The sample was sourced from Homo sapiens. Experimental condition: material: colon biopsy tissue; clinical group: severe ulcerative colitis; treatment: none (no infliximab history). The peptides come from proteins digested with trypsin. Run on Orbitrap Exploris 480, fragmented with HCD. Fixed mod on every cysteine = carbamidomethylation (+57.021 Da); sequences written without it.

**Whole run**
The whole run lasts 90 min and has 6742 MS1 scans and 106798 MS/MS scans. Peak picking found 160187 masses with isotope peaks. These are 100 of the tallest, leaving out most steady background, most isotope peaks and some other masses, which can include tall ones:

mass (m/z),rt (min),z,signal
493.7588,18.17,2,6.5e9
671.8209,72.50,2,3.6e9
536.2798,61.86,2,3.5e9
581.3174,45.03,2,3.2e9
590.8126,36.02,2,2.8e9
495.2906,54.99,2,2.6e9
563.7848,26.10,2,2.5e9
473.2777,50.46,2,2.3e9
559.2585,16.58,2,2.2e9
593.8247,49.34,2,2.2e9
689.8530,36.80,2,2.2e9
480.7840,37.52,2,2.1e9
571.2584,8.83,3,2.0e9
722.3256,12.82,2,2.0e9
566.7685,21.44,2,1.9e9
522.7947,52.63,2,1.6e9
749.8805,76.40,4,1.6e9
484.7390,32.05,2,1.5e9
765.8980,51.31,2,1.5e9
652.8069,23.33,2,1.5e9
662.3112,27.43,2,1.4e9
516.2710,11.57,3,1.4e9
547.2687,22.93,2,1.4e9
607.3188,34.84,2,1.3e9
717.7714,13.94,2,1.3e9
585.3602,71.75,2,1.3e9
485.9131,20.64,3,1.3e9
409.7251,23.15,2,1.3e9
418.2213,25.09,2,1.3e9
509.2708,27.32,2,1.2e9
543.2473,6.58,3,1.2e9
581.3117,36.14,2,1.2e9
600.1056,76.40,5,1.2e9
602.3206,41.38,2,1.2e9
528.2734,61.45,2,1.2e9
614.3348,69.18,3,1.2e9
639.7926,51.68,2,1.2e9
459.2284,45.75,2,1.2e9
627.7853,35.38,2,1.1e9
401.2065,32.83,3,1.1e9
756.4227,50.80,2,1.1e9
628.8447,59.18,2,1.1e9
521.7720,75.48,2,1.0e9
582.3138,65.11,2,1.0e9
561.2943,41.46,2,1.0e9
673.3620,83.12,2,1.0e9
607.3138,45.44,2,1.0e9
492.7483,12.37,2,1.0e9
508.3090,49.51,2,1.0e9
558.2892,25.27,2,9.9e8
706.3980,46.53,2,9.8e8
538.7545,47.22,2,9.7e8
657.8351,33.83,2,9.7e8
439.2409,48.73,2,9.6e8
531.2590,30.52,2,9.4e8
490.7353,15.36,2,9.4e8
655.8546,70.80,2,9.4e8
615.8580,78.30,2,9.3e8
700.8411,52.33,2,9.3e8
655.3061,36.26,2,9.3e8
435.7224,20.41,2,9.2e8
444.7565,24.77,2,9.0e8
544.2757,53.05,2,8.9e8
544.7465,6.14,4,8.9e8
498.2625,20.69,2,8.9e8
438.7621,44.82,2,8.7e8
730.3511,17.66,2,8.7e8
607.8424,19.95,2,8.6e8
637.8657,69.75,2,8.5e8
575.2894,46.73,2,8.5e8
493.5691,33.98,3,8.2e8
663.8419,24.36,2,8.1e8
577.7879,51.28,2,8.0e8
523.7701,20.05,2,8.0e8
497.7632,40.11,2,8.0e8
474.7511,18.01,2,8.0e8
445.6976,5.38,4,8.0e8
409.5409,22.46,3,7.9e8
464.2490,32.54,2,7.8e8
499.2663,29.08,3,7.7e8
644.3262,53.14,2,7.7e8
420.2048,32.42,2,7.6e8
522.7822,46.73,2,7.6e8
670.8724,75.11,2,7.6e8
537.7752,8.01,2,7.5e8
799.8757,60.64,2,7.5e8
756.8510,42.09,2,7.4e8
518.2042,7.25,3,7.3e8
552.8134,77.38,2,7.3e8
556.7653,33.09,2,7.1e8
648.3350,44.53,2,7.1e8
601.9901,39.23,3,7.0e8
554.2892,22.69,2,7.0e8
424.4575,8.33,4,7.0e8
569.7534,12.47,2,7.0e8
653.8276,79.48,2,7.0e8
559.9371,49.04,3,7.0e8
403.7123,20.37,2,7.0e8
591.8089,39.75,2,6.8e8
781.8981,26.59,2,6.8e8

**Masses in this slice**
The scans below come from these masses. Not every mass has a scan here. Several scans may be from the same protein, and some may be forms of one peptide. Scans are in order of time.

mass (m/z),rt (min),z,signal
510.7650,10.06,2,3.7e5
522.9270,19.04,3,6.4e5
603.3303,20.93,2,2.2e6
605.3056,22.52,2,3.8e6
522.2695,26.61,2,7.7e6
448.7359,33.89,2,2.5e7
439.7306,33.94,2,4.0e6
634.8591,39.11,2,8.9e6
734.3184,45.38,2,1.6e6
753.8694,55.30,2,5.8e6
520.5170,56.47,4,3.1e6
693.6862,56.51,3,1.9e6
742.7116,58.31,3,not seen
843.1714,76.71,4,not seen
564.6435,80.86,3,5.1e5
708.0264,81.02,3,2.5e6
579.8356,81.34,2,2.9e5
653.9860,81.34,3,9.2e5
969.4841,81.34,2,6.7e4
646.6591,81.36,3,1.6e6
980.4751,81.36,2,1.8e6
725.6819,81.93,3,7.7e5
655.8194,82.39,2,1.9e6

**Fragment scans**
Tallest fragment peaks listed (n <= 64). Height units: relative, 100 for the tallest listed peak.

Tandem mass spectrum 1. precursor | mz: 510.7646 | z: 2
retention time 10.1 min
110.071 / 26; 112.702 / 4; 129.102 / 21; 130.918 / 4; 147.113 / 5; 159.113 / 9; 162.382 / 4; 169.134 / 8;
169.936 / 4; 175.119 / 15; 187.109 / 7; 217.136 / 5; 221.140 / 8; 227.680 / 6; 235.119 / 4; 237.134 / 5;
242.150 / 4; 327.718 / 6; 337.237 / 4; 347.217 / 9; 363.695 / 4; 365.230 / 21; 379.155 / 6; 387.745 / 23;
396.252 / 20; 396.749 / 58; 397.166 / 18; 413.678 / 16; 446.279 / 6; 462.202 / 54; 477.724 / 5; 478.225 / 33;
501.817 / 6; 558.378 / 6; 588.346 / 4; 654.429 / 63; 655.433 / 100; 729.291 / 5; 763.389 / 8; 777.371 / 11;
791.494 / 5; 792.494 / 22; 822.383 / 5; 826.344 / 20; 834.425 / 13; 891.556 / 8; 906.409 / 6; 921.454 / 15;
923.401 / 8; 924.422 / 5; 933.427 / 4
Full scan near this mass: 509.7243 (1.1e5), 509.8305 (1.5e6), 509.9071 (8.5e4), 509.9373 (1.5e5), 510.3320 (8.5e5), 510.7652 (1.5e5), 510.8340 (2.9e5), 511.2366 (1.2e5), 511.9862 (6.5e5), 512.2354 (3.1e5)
What it could be: none found

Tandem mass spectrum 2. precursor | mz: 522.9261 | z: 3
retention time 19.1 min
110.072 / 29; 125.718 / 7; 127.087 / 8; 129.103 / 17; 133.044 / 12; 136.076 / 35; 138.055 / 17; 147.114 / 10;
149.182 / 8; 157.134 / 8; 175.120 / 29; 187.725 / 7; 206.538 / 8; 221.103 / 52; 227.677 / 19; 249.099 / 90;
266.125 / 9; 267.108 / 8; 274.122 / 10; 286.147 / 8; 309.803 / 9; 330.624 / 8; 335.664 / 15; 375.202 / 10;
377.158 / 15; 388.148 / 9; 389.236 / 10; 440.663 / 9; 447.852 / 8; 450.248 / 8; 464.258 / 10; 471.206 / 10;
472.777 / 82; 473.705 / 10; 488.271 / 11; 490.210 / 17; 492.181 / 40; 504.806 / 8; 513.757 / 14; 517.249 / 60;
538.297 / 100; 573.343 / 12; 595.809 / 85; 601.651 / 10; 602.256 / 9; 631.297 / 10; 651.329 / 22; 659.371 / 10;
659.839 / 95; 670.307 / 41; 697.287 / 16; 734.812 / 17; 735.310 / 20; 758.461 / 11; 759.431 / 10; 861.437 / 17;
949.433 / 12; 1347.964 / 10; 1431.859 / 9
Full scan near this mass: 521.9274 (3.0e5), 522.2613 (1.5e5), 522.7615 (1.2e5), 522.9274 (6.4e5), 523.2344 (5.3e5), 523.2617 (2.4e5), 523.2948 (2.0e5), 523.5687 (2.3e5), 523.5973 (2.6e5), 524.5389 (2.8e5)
What it could be: none found

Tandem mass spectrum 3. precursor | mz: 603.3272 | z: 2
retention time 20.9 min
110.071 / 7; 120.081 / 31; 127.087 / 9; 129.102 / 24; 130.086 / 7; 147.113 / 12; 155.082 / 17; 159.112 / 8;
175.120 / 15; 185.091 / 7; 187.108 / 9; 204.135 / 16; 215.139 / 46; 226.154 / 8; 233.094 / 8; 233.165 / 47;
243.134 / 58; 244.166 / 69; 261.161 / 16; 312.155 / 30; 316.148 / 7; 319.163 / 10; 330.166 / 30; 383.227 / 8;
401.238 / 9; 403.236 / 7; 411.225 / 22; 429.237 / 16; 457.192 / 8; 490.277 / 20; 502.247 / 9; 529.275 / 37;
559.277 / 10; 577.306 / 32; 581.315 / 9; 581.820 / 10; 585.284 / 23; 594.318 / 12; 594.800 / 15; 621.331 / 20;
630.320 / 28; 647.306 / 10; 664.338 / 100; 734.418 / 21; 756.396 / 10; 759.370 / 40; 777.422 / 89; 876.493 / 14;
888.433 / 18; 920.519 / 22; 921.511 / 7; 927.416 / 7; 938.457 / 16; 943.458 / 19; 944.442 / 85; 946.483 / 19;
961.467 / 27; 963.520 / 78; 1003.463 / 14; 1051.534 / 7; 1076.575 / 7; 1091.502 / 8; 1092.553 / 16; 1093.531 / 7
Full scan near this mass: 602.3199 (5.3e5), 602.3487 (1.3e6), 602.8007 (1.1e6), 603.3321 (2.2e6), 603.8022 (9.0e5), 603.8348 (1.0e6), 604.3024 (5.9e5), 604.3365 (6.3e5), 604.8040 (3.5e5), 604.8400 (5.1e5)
What it could be: {"IESVLSSSGK(carb)R": "90%"}
Source protein: Ganglioside GM2 activator (GM2A, P17900)
Peak annotations:
664.338,y6
777.422,y7
963.520,y9
243.134,b2
215.139,a2
577.306,y5
330.166,b3
312.155,b3-H2O
411.225,b4-H2O
490.277,y4
946.483,y9-NH3
429.237,b4
1092.553,y10
175.120,y1
876.493,y8
594.318,precursor-H2O++
647.306,y6-NH3
187.108,int(SV)
401.238,a4
159.112,int(SV-CO)
403.236,y3

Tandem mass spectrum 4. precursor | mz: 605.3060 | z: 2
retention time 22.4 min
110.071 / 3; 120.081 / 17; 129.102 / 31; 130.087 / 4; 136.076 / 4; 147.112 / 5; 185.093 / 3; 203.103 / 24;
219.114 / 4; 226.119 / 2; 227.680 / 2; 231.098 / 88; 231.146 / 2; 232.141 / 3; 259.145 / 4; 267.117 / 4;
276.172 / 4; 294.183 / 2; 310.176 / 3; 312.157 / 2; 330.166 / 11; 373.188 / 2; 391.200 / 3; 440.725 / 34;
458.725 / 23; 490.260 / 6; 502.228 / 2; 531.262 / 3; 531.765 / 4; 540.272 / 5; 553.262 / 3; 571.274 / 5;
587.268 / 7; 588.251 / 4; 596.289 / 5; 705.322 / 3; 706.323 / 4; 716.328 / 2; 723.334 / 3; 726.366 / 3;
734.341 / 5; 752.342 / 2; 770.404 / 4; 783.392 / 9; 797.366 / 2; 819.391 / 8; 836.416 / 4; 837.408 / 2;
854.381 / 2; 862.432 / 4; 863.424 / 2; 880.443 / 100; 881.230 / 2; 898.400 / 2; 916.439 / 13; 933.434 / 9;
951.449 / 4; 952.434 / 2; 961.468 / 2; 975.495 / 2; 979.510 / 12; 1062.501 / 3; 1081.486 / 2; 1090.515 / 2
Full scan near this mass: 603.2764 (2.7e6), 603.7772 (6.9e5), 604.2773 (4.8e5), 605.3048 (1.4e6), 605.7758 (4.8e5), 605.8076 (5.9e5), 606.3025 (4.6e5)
What it could be: {"TEVPGSVTEYK": "99%"}
Source protein: Mannose-6-phosphate isomerase (MPI, P34949)
Peak annotations:
880.443,y8
231.098,b2
440.725,y8++
129.102,y1-H2O
203.103,a2
979.510,y9
330.166,b3
783.392,y7
490.260,y9++
147.112,y1
571.274,b6
540.272,y4
862.432,y8-H2O
136.076,immonium Y
130.087,y1-NH3
310.176,y2
726.366,y6
553.262,b6-H2O
863.424,y8-NH3
312.157,b3-H2O

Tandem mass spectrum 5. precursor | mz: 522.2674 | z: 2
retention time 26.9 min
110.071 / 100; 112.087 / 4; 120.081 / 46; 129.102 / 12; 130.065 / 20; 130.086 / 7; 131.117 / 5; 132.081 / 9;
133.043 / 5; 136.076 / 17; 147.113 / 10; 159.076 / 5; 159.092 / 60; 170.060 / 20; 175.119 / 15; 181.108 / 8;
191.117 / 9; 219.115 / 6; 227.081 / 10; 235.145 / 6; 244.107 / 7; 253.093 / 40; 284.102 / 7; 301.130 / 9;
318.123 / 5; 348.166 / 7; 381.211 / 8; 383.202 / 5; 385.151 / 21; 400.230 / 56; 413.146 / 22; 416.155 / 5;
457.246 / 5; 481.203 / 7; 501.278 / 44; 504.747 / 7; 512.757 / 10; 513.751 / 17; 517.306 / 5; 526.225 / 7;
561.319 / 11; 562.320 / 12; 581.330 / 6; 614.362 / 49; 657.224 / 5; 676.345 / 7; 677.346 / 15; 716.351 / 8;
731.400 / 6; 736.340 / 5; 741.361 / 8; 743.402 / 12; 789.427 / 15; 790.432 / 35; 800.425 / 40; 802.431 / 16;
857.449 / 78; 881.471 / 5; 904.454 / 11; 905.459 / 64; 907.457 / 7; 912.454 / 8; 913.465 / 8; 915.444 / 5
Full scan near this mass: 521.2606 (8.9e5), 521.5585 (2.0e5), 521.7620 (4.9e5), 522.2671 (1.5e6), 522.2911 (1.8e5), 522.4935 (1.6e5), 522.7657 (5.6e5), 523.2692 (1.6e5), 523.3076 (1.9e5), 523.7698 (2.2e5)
What it could be: {"WGGELTPAGR": "99%"}
Source protein: Inositol hexakisphosphate and diphosphoinositol-pentakisphosphate kinase 2 (PPIP5K2, O43314) (or a close relative)
Peak annotations:
857.449,y9
159.092,immonium W
400.230,y4
614.362,y6
501.278,y5
800.425,y8
513.751,precursor-NH3++
175.119,y1
743.402,y7
301.130,b3
741.361,b7
244.107,b2
383.202,y4-NH3
112.087,immonium R-NH3
Likely interfering peptide: HDLDLICR, 2+, precursor 521.26. Ions: b2 253.093, b4 481.203, y4 561.319, y5 676.345, y6 789.427, y7 904.454

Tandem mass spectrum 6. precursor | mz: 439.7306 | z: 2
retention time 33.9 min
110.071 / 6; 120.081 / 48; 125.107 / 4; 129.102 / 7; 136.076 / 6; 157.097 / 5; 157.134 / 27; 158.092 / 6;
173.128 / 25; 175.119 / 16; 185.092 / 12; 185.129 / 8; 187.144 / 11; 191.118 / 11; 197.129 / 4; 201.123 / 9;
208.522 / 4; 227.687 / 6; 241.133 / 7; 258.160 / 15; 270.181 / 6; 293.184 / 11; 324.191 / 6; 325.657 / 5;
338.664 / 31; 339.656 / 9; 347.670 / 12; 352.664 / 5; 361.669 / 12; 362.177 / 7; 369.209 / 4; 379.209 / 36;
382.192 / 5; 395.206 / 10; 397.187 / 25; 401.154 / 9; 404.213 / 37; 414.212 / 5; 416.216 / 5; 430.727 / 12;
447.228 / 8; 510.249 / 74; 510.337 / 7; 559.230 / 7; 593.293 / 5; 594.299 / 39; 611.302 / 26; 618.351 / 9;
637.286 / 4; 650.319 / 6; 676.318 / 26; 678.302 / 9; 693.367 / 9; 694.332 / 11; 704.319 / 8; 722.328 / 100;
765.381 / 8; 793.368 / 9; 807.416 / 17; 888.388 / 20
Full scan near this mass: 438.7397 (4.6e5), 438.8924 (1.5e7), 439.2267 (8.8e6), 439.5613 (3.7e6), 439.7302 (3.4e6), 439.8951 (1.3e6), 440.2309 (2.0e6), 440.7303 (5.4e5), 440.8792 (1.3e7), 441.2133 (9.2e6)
What it could be: {"ALT(-h2o)TMGFR": "80%", "ALTT(-h2o)MGFR": "10%"}
The site of the modification is ambiguous.
Source protein: Sorcin (SRI, P30626)
Peak annotations for the leading candidate:
510.249,y4
120.081,immonium F
404.213,y7++
379.209,y3
338.664,y6-H2O++
157.134,a2
676.318,y6-H2O
611.302,y5
807.416,y7
175.119,y1
430.727,precursor-H2O++
185.092,int(T(-h2o)T)
347.670,y6++
694.332,y6
395.206,y7-H2O++
185.129,b2
362.177,y3-NH3
158.092,y1-NH3
593.293,y5-H2O
157.097,int(T(-h2o)T-CO)
369.209,b4
197.129,int(LT(-h2o))

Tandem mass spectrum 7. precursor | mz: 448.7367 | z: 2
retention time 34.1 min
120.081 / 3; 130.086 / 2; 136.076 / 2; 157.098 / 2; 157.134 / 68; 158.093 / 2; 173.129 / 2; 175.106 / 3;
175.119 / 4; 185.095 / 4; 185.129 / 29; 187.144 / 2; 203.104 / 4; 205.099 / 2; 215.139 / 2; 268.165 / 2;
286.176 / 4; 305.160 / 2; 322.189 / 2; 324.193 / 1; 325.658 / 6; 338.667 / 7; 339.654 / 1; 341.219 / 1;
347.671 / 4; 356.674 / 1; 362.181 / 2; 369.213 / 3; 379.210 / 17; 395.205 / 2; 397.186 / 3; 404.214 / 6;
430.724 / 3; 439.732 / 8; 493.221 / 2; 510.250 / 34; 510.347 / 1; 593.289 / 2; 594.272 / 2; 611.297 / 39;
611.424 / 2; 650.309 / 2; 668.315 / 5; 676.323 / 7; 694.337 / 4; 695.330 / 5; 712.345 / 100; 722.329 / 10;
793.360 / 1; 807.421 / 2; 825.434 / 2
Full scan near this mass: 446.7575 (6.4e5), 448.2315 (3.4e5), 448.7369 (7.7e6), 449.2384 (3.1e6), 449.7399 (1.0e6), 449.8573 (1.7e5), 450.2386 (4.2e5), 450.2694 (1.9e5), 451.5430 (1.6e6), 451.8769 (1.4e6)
What it could be: {"ALTTMGFR": "99%"}
Source protein: Sorcin (SRI, P30626)
Peak annotations:
712.345,y6
157.134,a2
611.297,y5
510.250,y4
185.129,b2
379.210,y3
439.732,precursor-H2O++
404.214,y7-H2O++
175.119,y1
347.671,y6-H2O++
203.104,int(TT)
694.337,y6-H2O
286.176,b3
120.081,immonium F
369.213,b4-H2O
175.106,int(TT-CO)
268.165,b3-H2O
825.434,y7
493.221,y4-NH3
362.181,y3-NH3
593.289,y5-H2O
205.099,int(GF)
215.139,int(LT)
807.421,y7-H2O
305.160,y2-NH3
158.093,y1-NH3
187.144,int(LT-CO)
322.189,y2
594.272,y5-NH3
356.674,y6++

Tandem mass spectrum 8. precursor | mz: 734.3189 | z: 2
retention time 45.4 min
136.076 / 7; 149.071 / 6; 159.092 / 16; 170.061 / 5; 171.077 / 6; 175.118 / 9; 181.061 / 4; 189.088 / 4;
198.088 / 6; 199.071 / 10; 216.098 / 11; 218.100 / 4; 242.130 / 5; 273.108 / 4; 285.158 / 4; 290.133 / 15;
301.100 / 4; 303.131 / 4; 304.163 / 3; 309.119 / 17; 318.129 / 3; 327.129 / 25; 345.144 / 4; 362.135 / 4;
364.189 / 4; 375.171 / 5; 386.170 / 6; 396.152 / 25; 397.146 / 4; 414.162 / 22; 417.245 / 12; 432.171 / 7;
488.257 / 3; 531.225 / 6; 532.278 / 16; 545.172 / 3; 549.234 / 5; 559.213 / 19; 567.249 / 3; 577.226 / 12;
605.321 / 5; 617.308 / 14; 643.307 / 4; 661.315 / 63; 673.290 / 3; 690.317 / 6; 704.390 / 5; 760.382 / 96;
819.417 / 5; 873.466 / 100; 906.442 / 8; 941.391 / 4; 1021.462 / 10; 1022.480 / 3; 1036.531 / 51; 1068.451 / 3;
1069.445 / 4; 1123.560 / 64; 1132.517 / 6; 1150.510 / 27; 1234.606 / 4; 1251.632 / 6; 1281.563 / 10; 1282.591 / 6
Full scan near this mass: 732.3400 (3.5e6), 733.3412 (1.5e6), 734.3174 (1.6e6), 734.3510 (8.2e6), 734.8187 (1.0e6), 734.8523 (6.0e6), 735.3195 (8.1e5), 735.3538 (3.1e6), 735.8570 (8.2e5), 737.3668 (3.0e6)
What it could be: {"WMEDSDVEDLTK": "90%"}
Source protein: Legumain (LGMN, Q99538)
Peak annotations:
1150.510,y10
159.092,immonium W
290.133,a2
1281.563,y11
1021.462,y9
906.442,y8
1132.517,y10-H2O
605.321,y5
704.390,y6
819.417,y7
318.129,b2
567.249,y10-NH3++

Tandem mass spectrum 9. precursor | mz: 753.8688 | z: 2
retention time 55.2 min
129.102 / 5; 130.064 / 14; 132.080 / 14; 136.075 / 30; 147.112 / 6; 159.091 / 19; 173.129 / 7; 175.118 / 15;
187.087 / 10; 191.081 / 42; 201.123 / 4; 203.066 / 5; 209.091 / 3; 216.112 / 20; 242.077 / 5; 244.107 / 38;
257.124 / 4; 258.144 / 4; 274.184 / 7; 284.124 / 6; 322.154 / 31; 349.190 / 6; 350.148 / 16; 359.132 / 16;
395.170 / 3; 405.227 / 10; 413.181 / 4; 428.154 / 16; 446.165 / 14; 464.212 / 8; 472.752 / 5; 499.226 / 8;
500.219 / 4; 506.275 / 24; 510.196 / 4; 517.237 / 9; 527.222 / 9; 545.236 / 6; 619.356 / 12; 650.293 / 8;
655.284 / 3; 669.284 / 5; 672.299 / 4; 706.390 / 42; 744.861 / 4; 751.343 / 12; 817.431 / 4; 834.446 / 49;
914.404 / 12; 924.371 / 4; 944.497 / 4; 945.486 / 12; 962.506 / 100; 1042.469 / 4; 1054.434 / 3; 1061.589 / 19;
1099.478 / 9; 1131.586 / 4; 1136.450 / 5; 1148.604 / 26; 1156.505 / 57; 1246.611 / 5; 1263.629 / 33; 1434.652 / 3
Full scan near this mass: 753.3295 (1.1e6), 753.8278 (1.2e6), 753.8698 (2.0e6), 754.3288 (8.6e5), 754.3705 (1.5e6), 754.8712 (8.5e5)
What it could be: {"GWDSVQQSITMVR": "99%"}
Source protein: Mast cell-expressed membrane protein 1 (MCEMP1, Q8IX19)
Peak annotations:
962.506,y8
834.446,y7
706.390,y6
244.107,b2
1263.629,y11
1148.604,y10
506.275,y4
216.112,a2
159.091,immonium W
428.154,b4-H2O
359.132,b3
175.118,y1
446.165,b4
945.486,y8-NH3
619.356,y5
405.227,y3
517.237,a5
527.222,b5-H2O
173.129,int(SI-CO)
274.184,y2
545.236,b5
472.752,y8-H2O++
1246.611,y11-NH3
203.066,int(DS)
744.861,precursor-H2O++
257.124,int(QQ)
201.123,int(SI)
944.497,y8-H2O
1131.586,y10-NH3
655.284,b6-H2O

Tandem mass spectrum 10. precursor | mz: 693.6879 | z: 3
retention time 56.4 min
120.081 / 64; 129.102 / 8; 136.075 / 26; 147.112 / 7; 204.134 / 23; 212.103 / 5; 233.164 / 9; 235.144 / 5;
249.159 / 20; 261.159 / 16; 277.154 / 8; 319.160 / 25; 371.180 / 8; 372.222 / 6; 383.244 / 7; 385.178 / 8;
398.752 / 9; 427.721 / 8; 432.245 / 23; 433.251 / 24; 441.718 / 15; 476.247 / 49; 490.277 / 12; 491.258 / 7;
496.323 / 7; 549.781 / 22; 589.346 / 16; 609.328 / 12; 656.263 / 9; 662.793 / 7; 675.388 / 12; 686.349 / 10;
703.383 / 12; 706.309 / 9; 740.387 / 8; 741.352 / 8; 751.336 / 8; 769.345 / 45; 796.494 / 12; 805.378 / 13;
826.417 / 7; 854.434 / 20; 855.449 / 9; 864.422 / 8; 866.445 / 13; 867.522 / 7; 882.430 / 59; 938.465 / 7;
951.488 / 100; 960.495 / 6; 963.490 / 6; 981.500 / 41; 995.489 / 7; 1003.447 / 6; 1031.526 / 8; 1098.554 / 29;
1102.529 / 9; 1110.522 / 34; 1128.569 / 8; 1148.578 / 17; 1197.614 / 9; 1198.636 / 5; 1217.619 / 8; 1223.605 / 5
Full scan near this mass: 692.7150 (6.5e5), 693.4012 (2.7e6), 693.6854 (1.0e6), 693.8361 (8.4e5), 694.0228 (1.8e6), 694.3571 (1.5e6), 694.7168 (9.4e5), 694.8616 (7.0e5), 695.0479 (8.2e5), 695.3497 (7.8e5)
What it could be: {"TDHGSTGILVFPNEDLHVK": "99%"}
Source protein: Legumain (LGMN, Q99538)
Peak annotations:
951.488,y8
120.081,immonium F
882.430,b9
476.247,y8++
769.345,b8
981.500,b10
1098.554,y9
549.781,y9++
854.434,y7
441.718,b9++
656.263,b7
1197.614,y10
706.309,int(PNEDLH)
129.102,y1-H2O
427.721,y7++
385.178,b8++
1128.569,b11
864.422,b9-H2O
741.352,a8
740.387,y6
751.336,b8-H2O
496.323,y4
147.112,y1
963.490,b10-H2O
212.103,int(PN)

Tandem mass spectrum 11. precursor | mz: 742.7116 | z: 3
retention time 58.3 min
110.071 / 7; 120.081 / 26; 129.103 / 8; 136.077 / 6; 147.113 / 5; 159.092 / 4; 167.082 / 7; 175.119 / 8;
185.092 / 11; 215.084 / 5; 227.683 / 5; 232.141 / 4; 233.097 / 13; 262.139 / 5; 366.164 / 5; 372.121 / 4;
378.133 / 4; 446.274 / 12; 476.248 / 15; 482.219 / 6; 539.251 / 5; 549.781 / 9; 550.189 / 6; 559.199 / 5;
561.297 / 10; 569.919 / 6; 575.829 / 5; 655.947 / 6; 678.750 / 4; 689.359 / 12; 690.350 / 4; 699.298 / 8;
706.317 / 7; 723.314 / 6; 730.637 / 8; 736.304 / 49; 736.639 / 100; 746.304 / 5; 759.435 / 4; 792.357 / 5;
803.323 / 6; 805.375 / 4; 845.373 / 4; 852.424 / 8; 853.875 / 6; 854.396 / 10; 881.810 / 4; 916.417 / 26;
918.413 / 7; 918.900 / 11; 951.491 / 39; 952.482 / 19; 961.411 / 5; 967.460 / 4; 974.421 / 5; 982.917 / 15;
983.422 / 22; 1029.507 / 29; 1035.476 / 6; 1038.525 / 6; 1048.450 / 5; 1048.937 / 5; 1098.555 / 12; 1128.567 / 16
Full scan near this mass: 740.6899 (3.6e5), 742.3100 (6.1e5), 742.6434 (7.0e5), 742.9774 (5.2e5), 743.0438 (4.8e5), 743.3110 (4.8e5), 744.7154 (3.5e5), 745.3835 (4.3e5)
Against scan 10, this peptide measures about 147.07 Da heavier. The peaks in common include scan 10's y1, y8, y8++, y9 and y9++. Moved by the same mass: that scan's b7 to 803.323 (b8 here), b8 to 916.417 (b9 here), b9 to 1029.507 (b10 here), b10 to 1128.567 (b11 here).
What it could be: {"FTDHGSTGILVFPNEDLHVK": "90%"}
Source protein: Legumain (LGMN, Q99538)
Peak annotations:
951.491,y8
1029.507,b10
916.417,b9
120.081,immonium F
1128.567,b11
476.248,y8++
1098.555,y9
549.781,y9++
129.103,y1-H2O
110.071,immonium H
706.317,int(PNEDLH)
803.323,b8
746.304,b7
147.113,y1

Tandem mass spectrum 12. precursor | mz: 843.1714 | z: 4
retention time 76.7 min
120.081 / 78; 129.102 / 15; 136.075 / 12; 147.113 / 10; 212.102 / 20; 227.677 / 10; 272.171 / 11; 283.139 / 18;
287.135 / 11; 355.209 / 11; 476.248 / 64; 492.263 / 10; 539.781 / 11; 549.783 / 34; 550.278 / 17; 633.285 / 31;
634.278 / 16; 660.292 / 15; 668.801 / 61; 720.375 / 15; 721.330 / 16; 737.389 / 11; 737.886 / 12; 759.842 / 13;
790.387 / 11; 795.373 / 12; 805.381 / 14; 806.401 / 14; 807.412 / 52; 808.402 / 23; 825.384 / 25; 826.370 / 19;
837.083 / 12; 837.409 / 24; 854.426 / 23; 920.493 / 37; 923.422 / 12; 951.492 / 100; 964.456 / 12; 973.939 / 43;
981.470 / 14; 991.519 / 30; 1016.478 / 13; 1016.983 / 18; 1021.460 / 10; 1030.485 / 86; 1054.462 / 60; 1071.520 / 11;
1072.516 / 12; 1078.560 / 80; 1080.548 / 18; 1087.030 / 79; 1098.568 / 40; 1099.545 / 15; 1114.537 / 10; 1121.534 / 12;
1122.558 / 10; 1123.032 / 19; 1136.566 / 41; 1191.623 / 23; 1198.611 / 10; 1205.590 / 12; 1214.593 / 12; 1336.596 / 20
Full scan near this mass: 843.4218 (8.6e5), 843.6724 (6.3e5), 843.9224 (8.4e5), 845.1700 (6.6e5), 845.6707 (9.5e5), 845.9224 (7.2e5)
Relative to scan 11, the neutral mass is about 1143.54 Da heavier. Recurring here: scan 11's y1, y8, y8++, y9 and y9++.
What it could be: {"SGPQDHVFIYFTDHGSTGILVFPNEDLHVK": "90%"}
Source protein: Legumain (LGMN, Q99538)
Peak annotations:
951.492,y8
1030.485,b19++
1087.030,b20++
120.081,immonium F
476.248,y8++
973.939,b18++
1136.566,b21++
1098.568,y9
549.783,y9++
837.409,y7-NH3
854.426,y7
212.102,int(PN)
1080.548,y9-H2O
283.139,int(GPQ)
721.330,b7
129.102,y1-H2O
981.470,b9
136.075,immonium Y
964.456,b9-NH3
147.113,y1
1021.460,b19-H2O++

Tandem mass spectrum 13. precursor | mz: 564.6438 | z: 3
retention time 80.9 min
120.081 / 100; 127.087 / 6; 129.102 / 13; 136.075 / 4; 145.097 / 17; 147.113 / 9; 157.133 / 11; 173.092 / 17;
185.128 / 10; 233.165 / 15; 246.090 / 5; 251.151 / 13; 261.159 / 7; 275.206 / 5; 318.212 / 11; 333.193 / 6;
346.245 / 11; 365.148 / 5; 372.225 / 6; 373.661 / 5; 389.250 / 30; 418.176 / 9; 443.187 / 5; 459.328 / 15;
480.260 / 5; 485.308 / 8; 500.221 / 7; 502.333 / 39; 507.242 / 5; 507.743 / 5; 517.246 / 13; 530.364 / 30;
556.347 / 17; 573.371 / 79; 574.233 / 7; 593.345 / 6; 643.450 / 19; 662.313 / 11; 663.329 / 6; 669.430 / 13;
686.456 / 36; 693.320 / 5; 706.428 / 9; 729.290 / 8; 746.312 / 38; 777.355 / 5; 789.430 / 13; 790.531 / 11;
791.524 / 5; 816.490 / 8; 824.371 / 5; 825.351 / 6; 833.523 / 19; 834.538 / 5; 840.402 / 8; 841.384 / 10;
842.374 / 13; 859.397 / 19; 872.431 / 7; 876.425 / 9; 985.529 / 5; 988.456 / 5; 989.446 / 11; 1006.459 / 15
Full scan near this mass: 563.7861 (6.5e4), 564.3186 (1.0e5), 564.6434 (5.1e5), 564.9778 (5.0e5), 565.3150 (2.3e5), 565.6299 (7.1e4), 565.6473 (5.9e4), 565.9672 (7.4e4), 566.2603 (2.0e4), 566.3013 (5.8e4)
What it could be: {"TAMNVNDLFLAIAK(carb)K": "90%"}
Source protein: Ras-related protein Rab-5B (RAB5B, P61020)
Peak annotations:
120.081,immonium F
573.371,y5
502.333,y4
746.312,b7
686.456,y6
389.250,y3
859.397,b8
833.523,y7
173.092,b2
145.097,a2
556.347,y5-NH3
233.165,int(LF-CO)
1006.459,b9
842.374,b8-NH3
129.102,y1-H2O
669.430,y6-NH3
517.246,b5
989.446,b9-NH3
318.212,y2
157.133,int(LA-CO)
841.384,b8-H2O
185.128,int(LA)
418.176,b4
147.113,y1
729.290,b7-NH3
485.308,y4-NH3
816.490,y7-NH3
261.159,int(LF)
500.221,b5-NH3
372.225,y3-NH3
443.187,int(NVND)
988.456,b9-H2O
246.090,int(MN)

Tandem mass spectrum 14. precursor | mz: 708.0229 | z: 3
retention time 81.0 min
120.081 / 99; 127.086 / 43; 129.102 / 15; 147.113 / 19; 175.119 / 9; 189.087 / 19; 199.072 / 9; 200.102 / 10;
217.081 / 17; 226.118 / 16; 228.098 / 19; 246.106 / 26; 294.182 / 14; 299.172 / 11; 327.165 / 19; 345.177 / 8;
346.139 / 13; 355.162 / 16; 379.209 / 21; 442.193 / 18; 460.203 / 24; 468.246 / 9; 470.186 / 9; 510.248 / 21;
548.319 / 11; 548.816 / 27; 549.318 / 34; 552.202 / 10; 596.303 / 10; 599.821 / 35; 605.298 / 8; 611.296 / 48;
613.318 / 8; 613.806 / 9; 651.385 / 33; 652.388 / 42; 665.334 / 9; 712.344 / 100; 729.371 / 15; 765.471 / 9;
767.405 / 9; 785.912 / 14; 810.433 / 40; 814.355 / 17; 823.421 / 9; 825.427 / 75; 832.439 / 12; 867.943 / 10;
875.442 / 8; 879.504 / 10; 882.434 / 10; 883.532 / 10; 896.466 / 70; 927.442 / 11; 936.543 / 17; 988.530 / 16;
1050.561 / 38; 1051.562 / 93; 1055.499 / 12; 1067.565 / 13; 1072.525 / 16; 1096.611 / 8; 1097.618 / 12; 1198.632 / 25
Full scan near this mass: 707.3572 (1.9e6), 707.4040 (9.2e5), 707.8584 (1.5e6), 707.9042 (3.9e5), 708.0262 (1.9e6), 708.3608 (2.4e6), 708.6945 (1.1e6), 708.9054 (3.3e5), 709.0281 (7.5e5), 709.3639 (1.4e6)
Relative to scan 7, the neutral mass is about 1225.59 Da heavier. The peaks in common include scan 7's y1, y3, y4, y5, y6 and y7.
What it could be: {"SGTVDPQELQK(carb)ALTTMGFR": "90%"}
Source protein: Sorcin (SRI, P30626)
Peak annotations:
712.344,y6
120.081,immonium F
825.427,y7
896.466,y8
611.296,y5
246.106,b3
460.203,b5
510.248,y4
379.209,y3
228.098,b3-H2O
327.165,b4-H2O
442.193,b5-H2O
814.355,b8
355.162,int(PQE)
226.118,int(PQ)
1067.565,y9
1055.499,b10
927.442,b9
596.303,int(PQELQ)
767.405,int(PQELQK(carb))
613.806,b11++
823.421,y14-NH3++
468.246,int(PQEL)
470.186,int(DPQE)
175.119,y1
345.177,b4

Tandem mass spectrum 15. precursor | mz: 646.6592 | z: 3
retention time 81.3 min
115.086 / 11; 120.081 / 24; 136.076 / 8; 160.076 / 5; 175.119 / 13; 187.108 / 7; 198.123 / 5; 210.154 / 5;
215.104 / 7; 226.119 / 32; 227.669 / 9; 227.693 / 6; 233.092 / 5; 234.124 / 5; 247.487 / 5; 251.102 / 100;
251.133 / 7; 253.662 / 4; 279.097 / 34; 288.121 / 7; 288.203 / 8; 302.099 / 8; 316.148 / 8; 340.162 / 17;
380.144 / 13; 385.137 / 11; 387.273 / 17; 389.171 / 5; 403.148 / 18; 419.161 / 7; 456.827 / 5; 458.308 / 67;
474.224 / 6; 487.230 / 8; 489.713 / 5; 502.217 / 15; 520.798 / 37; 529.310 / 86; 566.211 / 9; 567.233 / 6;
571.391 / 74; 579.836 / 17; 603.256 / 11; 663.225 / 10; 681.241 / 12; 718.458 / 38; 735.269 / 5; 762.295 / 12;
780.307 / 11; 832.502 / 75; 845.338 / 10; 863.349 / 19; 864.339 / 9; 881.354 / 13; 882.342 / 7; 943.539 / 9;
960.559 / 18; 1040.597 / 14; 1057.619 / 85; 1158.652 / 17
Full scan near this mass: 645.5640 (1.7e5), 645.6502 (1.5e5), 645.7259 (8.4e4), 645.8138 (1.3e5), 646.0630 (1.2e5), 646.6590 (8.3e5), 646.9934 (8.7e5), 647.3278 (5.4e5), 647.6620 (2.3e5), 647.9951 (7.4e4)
What it could be: {"DYTGEDVTPQNFLAVLR": "99%"}
Source protein: Legumain (LGMN, Q99538)
Peak annotations:
251.102,a2
529.310,y9++
1057.619,y9
832.502,y7
571.391,y5
458.308,y4
718.458,y6
520.798,y9-NH3++
279.097,b2
226.119,int(PQ)
120.081,immonium F
863.349,b8-H2O
403.148,int(TGED)
960.559,y8
1158.652,y10
340.162,int(PQN)
579.836,y10++
387.273,y3
1040.597,y9-NH3
175.119,y1
881.354,b8
380.144,b3
762.295,b7-H2O
681.241,b6
780.307,b7
663.225,b6-H2O
943.539,y8-NH3
566.211,b5
136.076,immonium Y
302.099,int(GED)
316.148,int(DVT)
487.230,int(PQNF)
288.203,y2
215.104,int(DV)
419.161,b4-H2O
288.121,int(TGE)
187.108,int(DV-CO)
198.123,int(PQ-CO)

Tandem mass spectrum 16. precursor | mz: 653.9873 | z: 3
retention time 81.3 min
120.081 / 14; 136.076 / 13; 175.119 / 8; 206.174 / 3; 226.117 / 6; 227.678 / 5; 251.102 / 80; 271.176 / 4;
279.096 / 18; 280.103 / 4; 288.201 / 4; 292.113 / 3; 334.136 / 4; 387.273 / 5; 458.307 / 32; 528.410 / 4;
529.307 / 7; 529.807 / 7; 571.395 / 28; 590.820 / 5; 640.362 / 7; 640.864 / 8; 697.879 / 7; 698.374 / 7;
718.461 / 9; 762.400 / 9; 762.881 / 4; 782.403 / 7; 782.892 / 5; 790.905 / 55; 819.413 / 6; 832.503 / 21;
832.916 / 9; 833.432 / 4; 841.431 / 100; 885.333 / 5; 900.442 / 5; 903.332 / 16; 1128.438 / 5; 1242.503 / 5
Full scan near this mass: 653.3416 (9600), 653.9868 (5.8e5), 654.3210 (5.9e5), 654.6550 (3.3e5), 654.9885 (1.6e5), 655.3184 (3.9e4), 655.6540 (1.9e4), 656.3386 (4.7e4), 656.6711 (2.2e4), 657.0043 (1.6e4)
What it could be: no reliable match

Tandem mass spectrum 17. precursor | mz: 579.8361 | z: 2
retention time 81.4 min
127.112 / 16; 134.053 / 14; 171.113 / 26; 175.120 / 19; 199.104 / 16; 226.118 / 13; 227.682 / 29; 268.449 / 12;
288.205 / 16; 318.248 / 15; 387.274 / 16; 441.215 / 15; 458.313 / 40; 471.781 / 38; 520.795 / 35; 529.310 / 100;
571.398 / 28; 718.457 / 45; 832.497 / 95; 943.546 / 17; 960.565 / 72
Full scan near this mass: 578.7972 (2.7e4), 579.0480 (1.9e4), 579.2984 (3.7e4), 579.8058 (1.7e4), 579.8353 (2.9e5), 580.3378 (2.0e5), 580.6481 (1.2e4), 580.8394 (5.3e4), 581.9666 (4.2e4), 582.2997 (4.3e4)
Relative to scan 15, this peptide measures about 779.30 Da lighter. The two peak together, so the shorter may have broken off the longer in the ion source. Shared peaks include scan 15's y2, y3, y4, y5, y6, y7, y8 and y9++.
What it could be: {"TPQNFLAVLR": "99%"}
Source protein: Legumain (LGMN, Q99538)
Peak annotations:
529.310,y9++
832.497,y7
960.565,y8
718.457,y6
458.313,y4
520.795,y9-NH3++
571.398,y5
171.113,a2
175.120,y1
943.546,y8-NH3
288.205,y2
387.274,y3
199.104,b2
441.215,b4
226.118,int(PQ)

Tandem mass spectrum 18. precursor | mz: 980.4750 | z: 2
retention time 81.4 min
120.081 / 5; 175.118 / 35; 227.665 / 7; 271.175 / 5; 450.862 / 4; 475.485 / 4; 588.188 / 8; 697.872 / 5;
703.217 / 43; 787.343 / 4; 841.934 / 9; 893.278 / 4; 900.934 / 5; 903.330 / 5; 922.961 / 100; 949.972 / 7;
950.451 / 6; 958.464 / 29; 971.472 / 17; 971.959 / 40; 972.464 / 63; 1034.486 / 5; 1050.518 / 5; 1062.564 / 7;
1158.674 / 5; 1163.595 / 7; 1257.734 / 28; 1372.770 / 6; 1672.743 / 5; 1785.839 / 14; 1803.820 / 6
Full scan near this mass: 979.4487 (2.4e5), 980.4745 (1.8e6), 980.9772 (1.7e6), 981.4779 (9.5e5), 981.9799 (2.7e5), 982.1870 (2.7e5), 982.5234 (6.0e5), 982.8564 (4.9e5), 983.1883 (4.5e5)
What it could be: {"DYTGEDVTPQNFLAVLR + a sodium ion in place of a proton (+21.982 Da) (site open)": "40%", "another sequence or form": "60%"}
Source protein: Legumain (LGMN, Q99538), if the peptide is right
Peak annotations:
972.464,precursor-NH3++ isotope
703.217,b6
971.959,precursor-NH3++
175.118,y1
1257.734,y11
971.472,precursor-H2O++
1785.839,b16
588.188,b5
1372.770,y12
1672.743,b15
1158.674,y10
271.175,y2-NH3
120.081,immonium F
903.330,b8

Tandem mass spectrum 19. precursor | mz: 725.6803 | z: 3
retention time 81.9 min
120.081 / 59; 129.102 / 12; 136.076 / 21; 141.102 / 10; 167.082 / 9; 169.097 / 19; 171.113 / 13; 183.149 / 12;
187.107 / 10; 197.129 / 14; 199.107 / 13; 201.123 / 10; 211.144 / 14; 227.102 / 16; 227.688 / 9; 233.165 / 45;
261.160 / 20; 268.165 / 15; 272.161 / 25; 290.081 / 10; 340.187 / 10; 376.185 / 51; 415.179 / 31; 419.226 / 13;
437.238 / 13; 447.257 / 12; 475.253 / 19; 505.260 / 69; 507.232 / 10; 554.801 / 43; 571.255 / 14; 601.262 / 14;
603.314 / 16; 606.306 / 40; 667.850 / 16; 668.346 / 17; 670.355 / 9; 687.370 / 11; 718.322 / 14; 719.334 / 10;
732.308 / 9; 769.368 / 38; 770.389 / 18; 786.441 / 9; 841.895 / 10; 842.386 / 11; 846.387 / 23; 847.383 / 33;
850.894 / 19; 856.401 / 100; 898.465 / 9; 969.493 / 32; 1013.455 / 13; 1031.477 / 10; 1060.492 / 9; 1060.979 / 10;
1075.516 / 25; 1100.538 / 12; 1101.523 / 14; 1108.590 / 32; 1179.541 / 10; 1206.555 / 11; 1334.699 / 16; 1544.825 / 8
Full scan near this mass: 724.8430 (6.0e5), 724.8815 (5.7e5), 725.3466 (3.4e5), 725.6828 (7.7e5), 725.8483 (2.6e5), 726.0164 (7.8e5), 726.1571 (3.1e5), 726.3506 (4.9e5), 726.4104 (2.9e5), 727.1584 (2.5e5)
What it could be: {"FIDVPTLCEMLSYTPSSSK": "99%"}
Source protein: Mannose-6-phosphate isomerase (MPI, P34949)
Peak annotations:
856.401,y8
505.260,y5
120.081,immonium F
376.185,b3
233.165,a2
606.306,y6
769.368,y7
969.493,y9
1075.516,b9
136.076,immonium Y
261.160,b2
475.253,b4
850.894,y15++
197.129,int(VP)
601.262,int(PTLCE)
171.113,int(PT-CO)
199.107,int(PT)
1100.538,y10
447.257,a4
129.102,y1-H2O
1206.555,b10
842.386,y15-NH3++
201.123,int(LS)
290.081,int(CE)
841.895,y15-H2O++
786.441,b7
732.308,int(PTLCEM)

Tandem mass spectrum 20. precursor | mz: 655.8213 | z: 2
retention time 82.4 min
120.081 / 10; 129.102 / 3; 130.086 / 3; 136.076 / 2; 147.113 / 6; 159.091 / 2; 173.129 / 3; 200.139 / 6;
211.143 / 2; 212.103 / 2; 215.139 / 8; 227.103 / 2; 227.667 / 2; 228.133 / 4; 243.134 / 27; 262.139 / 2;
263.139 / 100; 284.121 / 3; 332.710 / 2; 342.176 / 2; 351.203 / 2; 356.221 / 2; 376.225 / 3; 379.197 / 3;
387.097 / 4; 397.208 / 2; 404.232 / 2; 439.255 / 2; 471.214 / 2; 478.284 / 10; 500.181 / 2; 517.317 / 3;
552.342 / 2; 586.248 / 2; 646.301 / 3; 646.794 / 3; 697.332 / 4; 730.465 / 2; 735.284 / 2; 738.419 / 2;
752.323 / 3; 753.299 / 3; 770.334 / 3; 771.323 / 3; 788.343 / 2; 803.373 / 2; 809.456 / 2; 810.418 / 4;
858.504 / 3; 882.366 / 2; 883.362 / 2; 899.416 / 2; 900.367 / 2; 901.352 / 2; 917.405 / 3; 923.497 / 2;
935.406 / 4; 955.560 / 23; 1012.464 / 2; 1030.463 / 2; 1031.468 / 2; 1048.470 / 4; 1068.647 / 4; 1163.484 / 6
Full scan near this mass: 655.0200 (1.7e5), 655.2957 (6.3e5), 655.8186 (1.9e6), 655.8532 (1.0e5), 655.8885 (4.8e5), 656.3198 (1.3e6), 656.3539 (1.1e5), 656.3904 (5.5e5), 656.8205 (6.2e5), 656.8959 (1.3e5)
What it could be: {"NLNEDTTFLPF": "99%"}
Source protein: Thimet oligopeptidase (THOP1, P52888)
Peak annotations:
263.139,y2
120.081,immonium F
200.139,a2
228.133,b2
935.406,b8
376.225,y3
771.323,b7-NH3
917.405,b8-H2O
770.334,b7-H2O
1031.468,b9-NH3
471.214,b4
586.248,b5
211.143,int(LP)
788.343,b7
342.176,b3

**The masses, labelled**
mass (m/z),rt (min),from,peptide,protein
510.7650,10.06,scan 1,unknown,-
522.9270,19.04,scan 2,unknown,-
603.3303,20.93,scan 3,IESVLSSSGK(carb)R,GM2A
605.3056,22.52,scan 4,TEVPGSVTEYK,MPI
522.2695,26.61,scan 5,WGGELTPAGR,PPIP5K2 (or a close relative)
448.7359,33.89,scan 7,ALTTMGFR,SRI
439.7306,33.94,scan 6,ALT(-h2o)TMGFR (site uncertain),SRI
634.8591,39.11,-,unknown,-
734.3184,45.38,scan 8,WMEDSDVEDLTK,LGMN
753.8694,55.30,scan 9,GWDSVQQSITMVR,MCEMP1
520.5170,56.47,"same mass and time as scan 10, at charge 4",TDHGSTGILVFPNEDLHVK,LGMN
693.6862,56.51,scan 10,TDHGSTGILVFPNEDLHVK,LGMN
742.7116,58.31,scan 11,FTDHGSTGILVFPNEDLHVK,LGMN
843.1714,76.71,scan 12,SGPQDHVFIYFTDHGSTGILVFPNEDLHVK,LGMN
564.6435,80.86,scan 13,TAMNVNDLFLAIAK(carb)K,RAB5B
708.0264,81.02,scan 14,SGTVDPQELQK(carb)ALTTMGFR,SRI
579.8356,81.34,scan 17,TPQNFLAVLR,LGMN
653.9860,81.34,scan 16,unknown,-
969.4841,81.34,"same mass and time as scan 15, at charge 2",DYTGEDVTPQNFLAVLR,LGMN
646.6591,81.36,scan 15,DYTGEDVTPQNFLAVLR,LGMN
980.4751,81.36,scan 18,"DYTGEDVTPQNFLAVLR, carrying a sodium ion in place of a proton (+21.982 Da) at an undetermined site (only a guess)","LGMN, if the peptide is right"
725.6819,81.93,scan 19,FIDVPTLCEMLSYTPSSSK,MPI
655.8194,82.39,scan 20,NLNEDTTFLPF,THOP1

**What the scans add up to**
- Scans 4 and 19: 2 peptides of Mannose-6-phosphate isomerase (MPI, P34949). These scans cover residues 302-320 and 350-360 of its 423 residues.
- Scans 6, 7 and 14: 2 peptides of Sorcin (SRI, P30626). These scans cover residues 117-135 of its 198 residues.
- Scans 8, 10, 11, 12, 15 and 17: 6 peptides of Legumain (LGMN, Q99538). These scans cover residues 102-118, 135-164 and 237-248 of its 433 residues. Scan 18 may belong here too.